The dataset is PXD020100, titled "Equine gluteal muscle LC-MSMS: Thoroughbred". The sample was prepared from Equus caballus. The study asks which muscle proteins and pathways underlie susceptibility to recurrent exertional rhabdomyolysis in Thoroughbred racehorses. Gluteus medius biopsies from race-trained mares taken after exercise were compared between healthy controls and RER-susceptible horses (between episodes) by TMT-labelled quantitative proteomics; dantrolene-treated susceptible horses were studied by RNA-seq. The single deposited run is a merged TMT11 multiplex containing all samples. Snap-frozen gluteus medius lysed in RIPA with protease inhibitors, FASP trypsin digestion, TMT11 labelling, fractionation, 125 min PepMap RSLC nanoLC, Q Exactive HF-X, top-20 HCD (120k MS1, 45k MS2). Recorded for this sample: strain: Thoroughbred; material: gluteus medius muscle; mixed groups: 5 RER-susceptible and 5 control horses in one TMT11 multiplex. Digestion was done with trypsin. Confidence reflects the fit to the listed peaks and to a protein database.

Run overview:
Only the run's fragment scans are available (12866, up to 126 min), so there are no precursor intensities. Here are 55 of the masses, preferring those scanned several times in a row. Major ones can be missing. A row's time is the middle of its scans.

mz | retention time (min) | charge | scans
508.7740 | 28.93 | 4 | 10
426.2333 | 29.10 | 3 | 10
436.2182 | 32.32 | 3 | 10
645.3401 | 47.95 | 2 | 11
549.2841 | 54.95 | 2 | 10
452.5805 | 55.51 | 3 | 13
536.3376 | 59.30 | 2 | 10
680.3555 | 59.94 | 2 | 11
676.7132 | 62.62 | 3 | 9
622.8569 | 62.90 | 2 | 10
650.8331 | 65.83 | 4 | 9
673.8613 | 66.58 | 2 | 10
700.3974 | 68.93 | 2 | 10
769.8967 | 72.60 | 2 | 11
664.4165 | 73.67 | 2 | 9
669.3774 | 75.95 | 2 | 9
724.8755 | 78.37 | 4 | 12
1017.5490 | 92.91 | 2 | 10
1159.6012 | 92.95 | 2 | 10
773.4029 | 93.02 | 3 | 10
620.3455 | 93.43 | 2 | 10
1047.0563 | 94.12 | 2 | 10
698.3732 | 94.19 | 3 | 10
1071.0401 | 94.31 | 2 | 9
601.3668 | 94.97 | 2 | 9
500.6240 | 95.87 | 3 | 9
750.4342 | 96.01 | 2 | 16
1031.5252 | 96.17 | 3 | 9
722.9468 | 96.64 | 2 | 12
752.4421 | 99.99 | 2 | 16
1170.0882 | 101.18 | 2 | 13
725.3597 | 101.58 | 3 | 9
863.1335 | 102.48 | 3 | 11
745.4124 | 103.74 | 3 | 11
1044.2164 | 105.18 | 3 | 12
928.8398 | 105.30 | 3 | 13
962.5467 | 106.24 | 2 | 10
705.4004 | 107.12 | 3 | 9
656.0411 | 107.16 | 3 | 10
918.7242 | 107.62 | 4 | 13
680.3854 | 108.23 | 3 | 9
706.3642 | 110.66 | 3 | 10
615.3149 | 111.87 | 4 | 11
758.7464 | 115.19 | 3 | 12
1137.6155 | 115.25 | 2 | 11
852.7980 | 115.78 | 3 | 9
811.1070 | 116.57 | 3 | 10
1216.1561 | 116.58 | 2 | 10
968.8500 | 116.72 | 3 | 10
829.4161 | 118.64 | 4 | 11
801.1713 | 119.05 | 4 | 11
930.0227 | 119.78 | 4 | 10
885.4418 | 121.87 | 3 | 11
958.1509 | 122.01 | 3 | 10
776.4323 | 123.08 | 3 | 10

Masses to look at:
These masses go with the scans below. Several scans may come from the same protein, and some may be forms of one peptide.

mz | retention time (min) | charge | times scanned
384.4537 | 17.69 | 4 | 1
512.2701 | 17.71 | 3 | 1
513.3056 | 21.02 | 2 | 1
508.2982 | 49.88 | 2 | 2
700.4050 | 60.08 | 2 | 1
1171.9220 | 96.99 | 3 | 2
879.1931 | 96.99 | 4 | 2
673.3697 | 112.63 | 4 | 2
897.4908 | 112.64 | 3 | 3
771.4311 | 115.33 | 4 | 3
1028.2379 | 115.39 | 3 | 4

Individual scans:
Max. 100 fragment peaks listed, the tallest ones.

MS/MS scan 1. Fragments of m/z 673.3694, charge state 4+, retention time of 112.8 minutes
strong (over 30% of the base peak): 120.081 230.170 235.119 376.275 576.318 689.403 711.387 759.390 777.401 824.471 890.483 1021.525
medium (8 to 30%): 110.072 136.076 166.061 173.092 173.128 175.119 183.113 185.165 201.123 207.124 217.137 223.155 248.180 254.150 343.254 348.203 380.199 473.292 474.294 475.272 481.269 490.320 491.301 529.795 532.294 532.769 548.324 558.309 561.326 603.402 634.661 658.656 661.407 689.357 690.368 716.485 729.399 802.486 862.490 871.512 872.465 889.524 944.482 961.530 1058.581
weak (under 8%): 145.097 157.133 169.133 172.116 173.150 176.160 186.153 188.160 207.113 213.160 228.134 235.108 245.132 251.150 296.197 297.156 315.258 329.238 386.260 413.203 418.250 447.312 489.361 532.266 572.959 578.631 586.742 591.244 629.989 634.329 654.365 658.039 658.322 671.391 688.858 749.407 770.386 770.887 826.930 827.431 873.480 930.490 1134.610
Assigned peaks: 110.072 -> Imm-H, 136.076 -> Imm-Y, 145.097 -> TA-CO internal, 173.092 -> TA internal, 173.128 -> SL-CO internal, 183.113 -> SL-H2O internal, 185.165 -> LV-CO internal, 201.123 -> SL internal, 207.124 -> PH-CO internal, 213.160 -> LV internal, 217.137 -> LM-CO internal, 223.155 -> HI-CO internal, 228.134 -> LN internal, 230.170 -> intact tag, 235.119 -> PH internal, 245.132 -> LM internal, 251.150 -> HI internal, 315.258 -> a1, 343.254 -> b1, 348.203 -> PHI internal, 376.275 -> y1, 473.292 -> y2-H2O, 474.294 -> b2, 481.269 -> y6²⁺, 491.301 -> y2, 529.795 -> y7²⁺, 561.326 -> b3, 654.365 -> y3, 690.368 -> b4, 711.387 -> y4, 729.399 -> y11²⁺, 749.407 -> a5, 759.390 -> b5-H2O, 777.401 -> b5, 824.471 -> y5, 862.490 -> a6, 890.483 -> b6, 961.530 -> y6, 1021.525 -> b7, 1058.581 -> y7, 1134.610 -> b8
Candidates, best first:
1. (tmt)-LMSESLMLVTALNPHIGYDK(tmt) - 0.99
Protein: Fumarate hydratase, mitochondrial (FH, A0A9L0TAV2)

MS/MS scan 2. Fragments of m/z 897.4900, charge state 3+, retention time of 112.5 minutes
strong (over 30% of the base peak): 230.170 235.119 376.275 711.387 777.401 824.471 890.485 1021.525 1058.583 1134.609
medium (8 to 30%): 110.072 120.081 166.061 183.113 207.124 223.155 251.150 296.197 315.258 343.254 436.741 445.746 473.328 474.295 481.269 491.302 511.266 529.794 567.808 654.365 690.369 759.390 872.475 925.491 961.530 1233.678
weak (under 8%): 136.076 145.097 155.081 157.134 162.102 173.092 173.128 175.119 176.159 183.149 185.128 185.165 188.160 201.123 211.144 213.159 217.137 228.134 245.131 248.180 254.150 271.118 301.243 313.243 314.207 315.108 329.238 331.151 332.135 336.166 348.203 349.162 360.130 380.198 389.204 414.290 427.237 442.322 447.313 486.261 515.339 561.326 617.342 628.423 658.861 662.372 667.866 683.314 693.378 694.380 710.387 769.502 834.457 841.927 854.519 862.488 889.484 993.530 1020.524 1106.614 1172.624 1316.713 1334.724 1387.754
Same neutral mass as scan 1, in a different charge state and at about the same time. Recurring here: scan 1's y2, y3, y4, y5, y6, y6²⁺, y7 and y7²⁺.
Assigned peaks: 110.072 -> Imm-H, 136.076 -> Imm-Y, 145.097 -> TA-CO internal, 155.081 -> TA-H2O internal, 157.134 -> AL-CO internal, 173.092 -> TA internal, 173.128 -> SL-CO internal, 183.113 -> SL-H2O internal, 185.128 -> AL internal, 185.165 -> LV-CO internal, 201.123 -> SL internal, 207.124 -> PH-CO internal, 213.159 -> LV internal, 217.137 -> LM-CO internal, 223.155 -> HI-CO internal, 228.134 -> LN internal, 230.170 -> intact tag, 235.119 -> PH internal, 245.131 -> LM internal, 251.150 -> HI internal, 296.197 -> LVT-H2O internal, 314.207 -> LVT internal, 315.258 -> a1, 343.254 -> b1, 348.203 -> PHI internal, 349.162 -> NPH internal, 376.275 -> y1, 474.295 -> b2, 481.269 -> y6²⁺, 491.302 -> y2, 529.794 -> y7²⁺, 561.326 -> b3, 654.365 -> y3, 662.372 -> a4, 683.314 -> PHIGYD internal, 690.369 -> b4, 693.378 -> y4-H2O, 711.387 -> y4, 759.390 -> b5-H2O, 777.401 -> b5, 824.471 -> y5, 862.488 -> a6, 872.475 -> b6-H2O, 890.485 -> b6, 925.491 -> b15-NH3²⁺, 961.530 -> y6, 993.530 -> a7, 1021.525 -> b7, 1058.583 -> y7, 1106.614 -> a8, 1134.609 -> b8, 1172.624 -> y8, 1233.678 -> b9, 1316.713 -> b10-H2O, 1334.724 -> b10, 1387.754 -> b11-H2O
Candidates, best first:
1. (tmt)-LMSESLMLVTALNPHIGYDK(tmt) - 0.99
Protein: Fumarate hydratase, mitochondrial (FH, A0A9L0TAV2)

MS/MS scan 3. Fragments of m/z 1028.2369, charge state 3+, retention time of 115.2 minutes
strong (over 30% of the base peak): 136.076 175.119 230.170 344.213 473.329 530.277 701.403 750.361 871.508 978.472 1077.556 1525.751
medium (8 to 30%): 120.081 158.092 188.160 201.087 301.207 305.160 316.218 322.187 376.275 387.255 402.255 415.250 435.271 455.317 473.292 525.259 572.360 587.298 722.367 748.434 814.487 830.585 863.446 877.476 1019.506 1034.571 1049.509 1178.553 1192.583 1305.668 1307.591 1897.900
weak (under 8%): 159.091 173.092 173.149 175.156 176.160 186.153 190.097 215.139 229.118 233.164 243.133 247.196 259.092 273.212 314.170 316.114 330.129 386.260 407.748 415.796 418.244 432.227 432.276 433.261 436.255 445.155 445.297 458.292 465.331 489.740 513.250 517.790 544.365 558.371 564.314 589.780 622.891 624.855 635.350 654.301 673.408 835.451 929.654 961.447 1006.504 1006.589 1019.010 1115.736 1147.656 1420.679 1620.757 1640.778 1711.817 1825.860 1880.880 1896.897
Assigned peaks: 120.081 -> Imm-F, 136.076 -> Imm-Y, 159.091 -> Imm-W, 230.170 -> intact tag, 273.212 -> a1, 301.207 -> b1, 376.275 -> y1, 402.255 -> b2, 415.796 -> y3²⁺, 445.297 -> a3, 455.317 -> y2-H2O, 465.331 -> y4²⁺, 473.292 -> b3, 473.329 -> y2, 544.365 -> a4, 558.371 -> y5²⁺, 572.360 -> b4, 622.891 -> y6²⁺, 673.408 -> a5, 701.403 -> b5, 814.487 -> b6, 830.585 -> y3, 871.508 -> b7, 929.654 -> y4, 1034.571 -> b8, 1115.736 -> y5, 1147.656 -> b9
Candidates, best first:
1. (tmt)-ATAVELGYLTAEQFDEWVK(tmt)PK(tmt) - 0.99
Protein: Fumarate hydratase, mitochondrial (FH, A0A9L0TAV2)
Looks chimeric with: (tmt)-NADGYIDAEELAEIFR (2+, m/z 1028.01): 175.119 -> y1, 322.187 -> y2, 415.250 -> b2, 435.271 -> y3, 530.277 -> b3, 564.314 -> y4, 587.298 -> b4, 635.350 -> y5, 748.434 -> y6, 750.361 -> b5, 863.446 -> b6, 877.476 -> y7, 978.472 -> b7, 1049.509 -> b8, 1077.556 -> y9, 1178.553 -> b9, 1192.583 -> y10, 1305.668 -> y11, 1307.591 -> b10, 1420.679 -> b11, 1525.751 -> y13, 1620.757 -> b13, 1640.778 -> y14, 1711.817 -> y15

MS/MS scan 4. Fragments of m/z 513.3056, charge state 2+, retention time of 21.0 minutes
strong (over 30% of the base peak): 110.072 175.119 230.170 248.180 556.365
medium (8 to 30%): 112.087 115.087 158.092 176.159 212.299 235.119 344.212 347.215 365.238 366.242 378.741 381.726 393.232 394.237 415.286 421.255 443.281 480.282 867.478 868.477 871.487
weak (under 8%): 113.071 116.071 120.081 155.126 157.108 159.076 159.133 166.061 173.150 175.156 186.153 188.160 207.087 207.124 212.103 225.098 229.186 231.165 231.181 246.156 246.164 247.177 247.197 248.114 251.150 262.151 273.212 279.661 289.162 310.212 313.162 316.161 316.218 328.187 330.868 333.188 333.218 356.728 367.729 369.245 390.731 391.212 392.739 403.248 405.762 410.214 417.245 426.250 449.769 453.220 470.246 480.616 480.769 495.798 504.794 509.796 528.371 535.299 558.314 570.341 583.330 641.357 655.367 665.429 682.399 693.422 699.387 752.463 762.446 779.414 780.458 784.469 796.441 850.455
Assigned peaks: 110.072 -> Imm-H, 112.087 -> Imm-R-NH3, 157.108 -> y1-H2O, 158.092 -> y1-NH3, 175.119 -> y1, 230.170 -> intact tag, 246.156 -> y2, 316.161 -> y3-NH3, 316.218 -> a1, 333.188 -> y3, 344.212 -> b1, 347.215 -> b4²⁺, 381.726 -> b5-H2O²⁺, 390.731 -> b5²⁺, 415.286 -> a2, 417.245 -> b6-H2O²⁺, 426.250 -> b6²⁺, 443.281 -> b2, 453.220 -> y4-NH3, 470.246 -> y4, 504.794 -> parent-NH3²⁺, 528.371 -> a3, 556.365 -> b3, 583.330 -> y5, 665.429 -> a4, 682.399 -> y6, 693.422 -> b4, 752.463 -> a5, 762.446 -> b5-H2O, 780.458 -> b5
Candidates, best first:
1. (tmt)-NVLHSAR - 0.99
Protein: Fumarate hydratase, mitochondrial (FH, A0A9L0TAV2)

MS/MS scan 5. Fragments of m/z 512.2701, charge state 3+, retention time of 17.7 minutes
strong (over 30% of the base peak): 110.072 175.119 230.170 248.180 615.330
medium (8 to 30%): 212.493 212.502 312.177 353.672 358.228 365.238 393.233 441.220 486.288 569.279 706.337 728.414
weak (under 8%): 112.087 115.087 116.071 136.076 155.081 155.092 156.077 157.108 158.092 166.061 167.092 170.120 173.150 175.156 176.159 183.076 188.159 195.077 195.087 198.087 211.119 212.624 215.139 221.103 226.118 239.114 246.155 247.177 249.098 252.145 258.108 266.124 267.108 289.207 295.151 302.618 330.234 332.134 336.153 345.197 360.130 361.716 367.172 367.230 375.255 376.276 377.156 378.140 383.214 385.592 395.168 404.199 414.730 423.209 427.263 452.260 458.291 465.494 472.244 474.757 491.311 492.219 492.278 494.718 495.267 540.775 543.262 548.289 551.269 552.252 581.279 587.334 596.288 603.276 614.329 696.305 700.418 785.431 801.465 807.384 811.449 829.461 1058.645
Assigned peaks: 110.072 -> Imm-H, 112.087 -> Imm-R-NH3, 157.108 -> y1-H2O, 158.092 -> y1-NH3, 175.119 -> y1, 211.119 -> TH-CO internal, 215.139 -> LT internal, 221.103 -> TH-H2O internal, 230.170 -> intact tag, 239.114 -> TH internal, 249.098 -> EH-H2O internal, 258.108 -> QE internal, 266.124 -> HQ internal, 267.108 -> EH internal, 295.151 -> y2-NH3, 312.177 -> y2, 330.234 -> a1, 353.672 -> y5²⁺, 358.228 -> b1, 367.172 -> THQ internal, 377.156 -> HQE-H2O internal, 395.168 -> HQE internal, 404.199 -> y6²⁺, 423.209 -> y3-H2O, 441.220 -> y3, 458.291 -> a2, 474.757 -> b6-H2O²⁺, 486.288 -> b2, 551.269 -> y4-H2O, 552.252 -> y4-NH3, 569.279 -> y4, 587.334 -> a3, 615.330 -> b3, 700.418 -> a4, 706.337 -> y5, 728.414 -> b4, 801.465 -> a5, 807.384 -> y6, 811.449 -> b5-H2O, 829.461 -> b5
Candidates, best first:
1. (tmt)-QQELTHQEHR - 0.90
Protein: Vinculin (VCL, A0A9L0RX02)

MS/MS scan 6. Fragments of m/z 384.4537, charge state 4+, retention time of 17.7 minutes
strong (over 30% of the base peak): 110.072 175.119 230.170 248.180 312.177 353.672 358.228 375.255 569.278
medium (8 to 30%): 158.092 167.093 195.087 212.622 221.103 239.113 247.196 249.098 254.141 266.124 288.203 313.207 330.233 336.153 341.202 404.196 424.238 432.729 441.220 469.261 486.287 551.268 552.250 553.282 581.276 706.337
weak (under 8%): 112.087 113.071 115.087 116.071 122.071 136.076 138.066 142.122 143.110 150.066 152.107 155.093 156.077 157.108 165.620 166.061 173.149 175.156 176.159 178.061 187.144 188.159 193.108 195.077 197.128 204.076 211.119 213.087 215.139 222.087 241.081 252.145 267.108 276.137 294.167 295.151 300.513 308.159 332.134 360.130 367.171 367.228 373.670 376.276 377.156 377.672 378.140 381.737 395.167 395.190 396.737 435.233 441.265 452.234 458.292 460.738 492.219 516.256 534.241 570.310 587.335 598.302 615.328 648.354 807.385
The same neutral mass as scan 5, in a different charge state and at about the same time. Shared peaks include scan 5's y1, y2, y3, y4, y5, y5²⁺, y6 and y6²⁺.
Assigned peaks: 110.072 -> Imm-H, 112.087 -> Imm-R-NH3, 157.108 -> y1-H2O, 158.092 -> y1-NH3, 175.119 -> y1, 187.144 -> LT-CO internal, 197.128 -> LT-H2O internal, 211.119 -> TH-CO internal, 215.139 -> LT internal, 221.103 -> TH-H2O internal, 230.170 -> intact tag, 239.113 -> TH internal, 249.098 -> EH-H2O internal, 266.124 -> HQ internal, 267.108 -> EH internal, 276.137 -> y4-H2O²⁺, 294.167 -> y2-H2O, 295.151 -> y2-NH3, 312.177 -> y2, 330.233 -> a1, 353.672 -> y5²⁺, 358.228 -> b1, 367.171 -> THQ internal, 377.156 -> HQE-H2O internal, 395.167 -> HQE internal, 395.190 -> y6-H2O²⁺, 404.196 -> y6²⁺, 441.220 -> y3, 458.292 -> a2, 460.738 -> y7²⁺, 469.261 -> b2-NH3, 486.287 -> b2, 516.256 -> y8-H2O²⁺, 551.268 -> y4-H2O, 552.250 -> y4-NH3, 569.278 -> y4, 587.335 -> a3, 598.302 -> b3-NH3, 615.328 -> b3, 706.337 -> y5, 807.385 -> y6
Candidates, best first:
1. (tmt)-QQELTHQEHR - 0.99
Protein: Vinculin (VCL, A0A9L0RX02)

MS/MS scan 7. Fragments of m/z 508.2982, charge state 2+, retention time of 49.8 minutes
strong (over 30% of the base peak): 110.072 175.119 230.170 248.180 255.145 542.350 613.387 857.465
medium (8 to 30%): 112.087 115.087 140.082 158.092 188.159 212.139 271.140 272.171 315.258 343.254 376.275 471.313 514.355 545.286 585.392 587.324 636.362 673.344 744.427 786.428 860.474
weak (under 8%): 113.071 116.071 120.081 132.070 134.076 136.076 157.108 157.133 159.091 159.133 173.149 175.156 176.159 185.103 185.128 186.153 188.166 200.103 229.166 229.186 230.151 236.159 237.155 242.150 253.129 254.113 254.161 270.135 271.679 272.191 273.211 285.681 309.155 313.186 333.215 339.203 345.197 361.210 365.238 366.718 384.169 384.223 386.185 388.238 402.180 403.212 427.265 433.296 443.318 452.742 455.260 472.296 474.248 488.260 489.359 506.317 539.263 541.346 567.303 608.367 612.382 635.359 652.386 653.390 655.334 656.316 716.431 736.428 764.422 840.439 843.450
Assigned peaks: 112.087 -> Imm-R-NH3, 157.108 -> y1-H2O, 158.092 -> y1-NH3, 175.119 -> y1, 200.103 -> QA internal, 230.170 -> intact tag, 254.161 -> y2-H2O, 255.145 -> y2-NH3, 271.140 -> QAA internal, 272.171 -> y2, 315.258 -> a1, 343.254 -> b1, 386.185 -> y3-NH3, 402.180 -> QAAM internal, 403.212 -> y3, 443.318 -> a2, 471.313 -> b2, 474.248 -> y4, 514.355 -> a3, 542.350 -> b3, 545.286 -> y5, 585.392 -> a4, 613.387 -> b4, 656.316 -> y6-NH3, 673.344 -> y6, 716.431 -> a5, 744.427 -> b5
Candidates, best first:
1. (tmt)-IQAAMPR - 0.99
Protein: Fumarate hydratase, mitochondrial (FH, A0A9L0TAV2)

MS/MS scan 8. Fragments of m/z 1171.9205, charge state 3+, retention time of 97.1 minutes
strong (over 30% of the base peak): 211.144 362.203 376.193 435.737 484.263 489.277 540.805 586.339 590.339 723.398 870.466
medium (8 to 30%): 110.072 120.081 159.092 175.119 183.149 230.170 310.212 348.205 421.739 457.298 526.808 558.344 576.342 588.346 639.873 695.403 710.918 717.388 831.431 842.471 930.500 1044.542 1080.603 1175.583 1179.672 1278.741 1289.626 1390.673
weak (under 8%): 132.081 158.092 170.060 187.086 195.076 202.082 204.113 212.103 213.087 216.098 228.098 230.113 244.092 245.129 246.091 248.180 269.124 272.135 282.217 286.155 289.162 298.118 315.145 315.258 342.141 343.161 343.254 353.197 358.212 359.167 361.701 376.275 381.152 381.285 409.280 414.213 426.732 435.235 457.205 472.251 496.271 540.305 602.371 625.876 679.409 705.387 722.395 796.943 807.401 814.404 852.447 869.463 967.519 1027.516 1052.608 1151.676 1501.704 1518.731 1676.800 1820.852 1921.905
Assigned peaks: 110.072 -> Imm-H, 120.081 -> Imm-F, 158.092 -> y1-NH3, 159.092 -> Imm-W, 175.119 -> y1, 183.149 -> PL-CO internal, 202.082 -> SN internal, 211.144 -> PL internal, 212.103 -> QT-H2O internal, 216.098 -> TN internal, 230.113 -> QT internal, 230.170 -> intact tag, 244.092 -> NE internal, 245.129 -> FP internal, 246.091 -> NM internal, 272.135 -> y2-NH3, 286.155 -> VW internal, 289.162 -> y2, 310.212 -> PLV internal, 315.145 -> WQ internal, 315.258 -> a1, 343.161 -> VNE internal, 343.254 -> b1, 353.197 -> b4-H2O²⁺, 358.212 -> FPL internal, 359.167 -> y3-NH3, 362.203 -> b4²⁺, 376.193 -> y3, 381.152 -> NEH internal, 409.280 -> PLVV internal, 414.213 -> VWQ internal, 426.732 -> b5-H2O²⁺, 435.737 -> b5²⁺, 457.205 -> NVNE internal, 457.298 -> b2, 472.251 -> y4-NH3, 484.263 -> b6²⁺, 489.277 -> y4, 540.805 -> b7²⁺, 558.344 -> a3, 586.339 -> b3, 588.346 -> y5, 590.339 -> b8²⁺, 639.873 -> b9²⁺, 695.403 -> a4, 705.387 -> b4-H2O, 717.388 -> y6, 723.398 -> b4, 796.943 -> b11²⁺, 814.404 -> y7-NH3, 831.431 -> y7, 842.471 -> a5, 870.466 -> b5, 930.500 -> y8, 967.519 -> b6, 1027.516 -> y9-NH3, 1044.542 -> y9, 1052.608 -> a7, 1080.603 -> b7, 1151.676 -> a8, 1175.583 -> y10, 1179.672 -> b8, 1278.741 -> b9, 1289.626 -> y11, 1390.673 -> y12, 1501.704 -> y13-NH3, 1518.731 -> y13, 1676.800 -> y15, 1820.852 -> y17, 1921.905 -> y18
Candidates, best first:
1. (tmt)-LNEHFPLVVWQTGSGTQTNMNVNEVISNR - 0.99
Protein: Fumarate hydratase, mitochondrial (FH, A0A9L0TAV2)

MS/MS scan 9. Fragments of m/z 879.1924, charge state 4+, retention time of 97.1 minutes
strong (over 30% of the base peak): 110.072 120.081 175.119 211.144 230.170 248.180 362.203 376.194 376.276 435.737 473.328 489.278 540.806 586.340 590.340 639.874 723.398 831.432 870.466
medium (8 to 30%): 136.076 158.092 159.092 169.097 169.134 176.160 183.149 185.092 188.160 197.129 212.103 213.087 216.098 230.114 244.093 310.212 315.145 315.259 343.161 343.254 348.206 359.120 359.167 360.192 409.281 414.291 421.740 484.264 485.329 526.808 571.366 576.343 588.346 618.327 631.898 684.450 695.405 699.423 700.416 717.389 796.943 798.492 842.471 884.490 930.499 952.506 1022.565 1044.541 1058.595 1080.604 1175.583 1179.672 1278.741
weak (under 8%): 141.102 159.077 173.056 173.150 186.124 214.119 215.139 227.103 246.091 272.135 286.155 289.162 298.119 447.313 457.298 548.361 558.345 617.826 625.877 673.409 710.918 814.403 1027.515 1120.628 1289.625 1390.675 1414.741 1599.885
Same neutral mass as scan 8, at another charge and at about the same time. Shared peaks include scan 8's y5, y6, y7, y8, y9, y10, y11 and y12.
Assigned peaks: 110.072 -> Imm-H, 120.081 -> Imm-F, 158.092 -> y1-NH3, 159.077 -> TG internal, 159.092 -> Imm-W, 175.119 -> y1, 183.149 -> PL-CO internal, 186.124 -> NV-CO internal, 211.144 -> PL internal, 212.103 -> QT-H2O internal, 214.119 -> NV internal, 216.098 -> TN internal, 230.114 -> QT internal, 230.170 -> intact tag, 244.093 -> NE internal, 246.091 -> NM internal, 272.135 -> y2-NH3, 286.155 -> VW internal, 289.162 -> y2, 310.212 -> PLV internal, 315.145 -> WQ internal, 315.259 -> a1, 343.161 -> VNE internal, 343.254 -> b1, 359.167 -> y3-NH3, 362.203 -> b4²⁺, 376.194 -> y3, 409.281 -> PLVV internal, 435.737 -> b5²⁺, 457.298 -> b2, 484.264 -> b6²⁺, 489.278 -> y4, 540.806 -> b7²⁺, 558.345 -> a3, 586.340 -> b3, 588.346 -> y5, 590.340 -> b8²⁺, 639.874 -> b9²⁺, 695.405 -> a4, 717.389 -> y6, 723.398 -> b4, 796.943 -> b11²⁺, 814.403 -> y7-NH3, 831.432 -> y7, 842.471 -> a5, 870.466 -> b5, 930.499 -> y8, 1027.515 -> y9-NH3, 1044.541 -> y9, 1080.604 -> b7, 1175.583 -> y10, 1179.672 -> b8, 1278.741 -> b9, 1289.625 -> y11, 1390.675 -> y12
Candidates, best first:
1. (tmt)-LNEHFPLVVWQTGSGTQTNMNVNEVISNR - 0.99
Protein: Fumarate hydratase, mitochondrial (FH, A0A9L0TAV2)

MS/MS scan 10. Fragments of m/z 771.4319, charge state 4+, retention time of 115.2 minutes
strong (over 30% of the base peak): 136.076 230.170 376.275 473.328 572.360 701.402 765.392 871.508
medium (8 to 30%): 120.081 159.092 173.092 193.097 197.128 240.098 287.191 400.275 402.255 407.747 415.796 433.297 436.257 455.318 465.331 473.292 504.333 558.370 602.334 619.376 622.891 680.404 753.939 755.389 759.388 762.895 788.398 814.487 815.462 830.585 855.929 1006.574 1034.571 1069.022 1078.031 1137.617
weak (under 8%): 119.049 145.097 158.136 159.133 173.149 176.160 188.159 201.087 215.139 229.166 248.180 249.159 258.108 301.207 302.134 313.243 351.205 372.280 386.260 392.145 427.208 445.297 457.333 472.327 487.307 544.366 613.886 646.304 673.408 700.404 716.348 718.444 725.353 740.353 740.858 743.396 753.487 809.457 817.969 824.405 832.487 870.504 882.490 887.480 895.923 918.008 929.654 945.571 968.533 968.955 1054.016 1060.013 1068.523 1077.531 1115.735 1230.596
The same neutral mass as scan 3, at another charge and at about the same time. Recurring here: scan 3's y2, y3, y3²⁺, y4, y4²⁺, y5, y5²⁺ and y6²⁺.
Assigned peaks: 120.081 -> Imm-F, 136.076 -> Imm-Y, 145.097 -> TA-CO internal, 159.092 -> Imm-W, 173.092 -> TA internal, 197.128 -> LT-H2O internal, 201.087 -> AE internal, 215.139 -> LT internal, 230.170 -> intact tag, 240.098 -> EQ-H2O internal, 258.108 -> EQ internal, 301.207 -> b1, 302.134 -> TAE internal, 376.275 -> y1, 392.145 -> FDE internal, 402.255 -> b2, 415.796 -> y3²⁺, 445.297 -> a3, 455.318 -> y2-H2O, 457.333 -> VK(tmt) internal, 465.331 -> y4²⁺, 473.292 -> b3, 473.328 -> y2, 544.366 -> a4, 558.370 -> y5²⁺, 572.360 -> b4, 613.886 -> y6-H2O²⁺, 622.891 -> y6²⁺, 673.408 -> a5, 680.404 -> y7²⁺, 701.402 -> b5, 753.939 -> y8²⁺, 809.457 -> y9-NH3²⁺, 814.487 -> b6, 817.969 -> y9²⁺, 830.585 -> y3, 871.508 -> b7, 882.490 -> y10²⁺, 918.008 -> y11²⁺, 929.654 -> y4, 968.533 -> y12²⁺, 1006.574 -> a8, 1034.571 -> b8, 1115.735 -> y5
Candidates, best first:
1. (tmt)-ATAVELGYLTAEQFDEWVK(tmt)PK(tmt) - 0.99
Protein: Fumarate hydratase, mitochondrial (FH, A0A9L0TAV2)

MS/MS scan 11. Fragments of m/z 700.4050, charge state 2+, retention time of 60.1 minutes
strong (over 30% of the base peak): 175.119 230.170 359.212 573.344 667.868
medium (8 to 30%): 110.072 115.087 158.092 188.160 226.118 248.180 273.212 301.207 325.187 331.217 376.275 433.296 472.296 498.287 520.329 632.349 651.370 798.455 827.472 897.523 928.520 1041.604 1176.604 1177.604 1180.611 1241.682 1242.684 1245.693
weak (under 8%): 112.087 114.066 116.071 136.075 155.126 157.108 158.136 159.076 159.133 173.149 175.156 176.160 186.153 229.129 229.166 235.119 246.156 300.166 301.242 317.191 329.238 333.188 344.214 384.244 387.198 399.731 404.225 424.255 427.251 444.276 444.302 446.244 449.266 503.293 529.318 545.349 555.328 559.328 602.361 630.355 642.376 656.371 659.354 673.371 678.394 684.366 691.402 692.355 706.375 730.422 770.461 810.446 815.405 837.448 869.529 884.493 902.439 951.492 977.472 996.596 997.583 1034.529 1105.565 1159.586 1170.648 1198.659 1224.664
Assigned peaks: 112.087 -> Imm-R-NH3, 157.108 -> y1-H2O, 158.092 -> y1-NH3, 175.119 -> y1, 229.129 -> y2-NH3, 230.170 -> intact tag, 246.156 -> y2, 300.166 -> y3-NH3, 317.191 -> y3, 325.187 -> PQV internal, 331.217 -> a1, 359.212 -> b1, 387.198 -> y4-NH3, 404.225 -> y4, 424.255 -> PQVV internal, 444.302 -> a2, 472.296 -> b2, 503.293 -> y5, 545.349 -> a3, 555.328 -> b3-H2O, 573.344 -> b3, 602.361 -> y6, 691.402 -> parent-H2O²⁺, 730.422 -> y7, 770.461 -> a5, 798.455 -> b5, 810.446 -> y8-NH3, 827.472 -> y8, 869.529 -> a6, 897.523 -> b6, 928.520 -> y9, 996.596 -> b7, 1041.604 -> y10
Candidates, best first:
1. (tmt)-ELTPQVVSAAR - 0.99
Protein: Vinculin (VCL, A0A9L0RX02)

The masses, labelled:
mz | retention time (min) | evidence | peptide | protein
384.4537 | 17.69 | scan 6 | (tmt)-QQELTHQEHR | VCL
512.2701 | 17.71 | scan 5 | (tmt)-QQELTHQEHR | VCL
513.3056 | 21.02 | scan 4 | (tmt)-NVLHSAR | Fumarate hydratase, mitochondrial (A0A9L0TAV2)
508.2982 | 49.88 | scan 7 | (tmt)-IQAAMPR | Fumarate hydratase, mitochondrial (A0A9L0TAV2)
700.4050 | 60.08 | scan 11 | (tmt)-ELTPQVVSAAR | VCL
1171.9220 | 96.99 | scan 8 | (tmt)-LNEHFPLVVWQTGSGTQTNMNVNEVISNR | Fumarate hydratase, mitochondrial (A0A9L0TAV2)
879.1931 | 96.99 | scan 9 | (tmt)-LNEHFPLVVWQTGSGTQTNMNVNEVISNR | Fumarate hydratase, mitochondrial (A0A9L0TAV2)
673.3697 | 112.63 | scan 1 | (tmt)-LMSESLMLVTALNPHIGYDK(tmt) | Fumarate hydratase, mitochondrial (A0A9L0TAV2)
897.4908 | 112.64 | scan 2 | (tmt)-LMSESLMLVTALNPHIGYDK(tmt) | Fumarate hydratase, mitochondrial (A0A9L0TAV2)
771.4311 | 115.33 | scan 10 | (tmt)-ATAVELGYLTAEQFDEWVK(tmt)PK(tmt) | Fumarate hydratase, mitochondrial (A0A9L0TAV2)
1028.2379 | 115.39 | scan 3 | (tmt)-ATAVELGYLTAEQFDEWVK(tmt)PK(tmt) | Fumarate hydratase, mitochondrial (A0A9L0TAV2)

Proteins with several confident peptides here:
- Scans 1, 2, 3, 4, 7, 8, 9 and 10: 5 peptides of Fumarate hydratase, mitochondrial (FH, A0A9L0TAV2). These scans cover residues 130-158, 260-266, 413-419, 446-465 and 482-502 of its 508 residues.
- Scans 5, 6 and 11: 2 peptides of Vinculin (VCL, A0A9L0RX02). These scans cover residues 397-406 and 888-898 of its 1352 residues.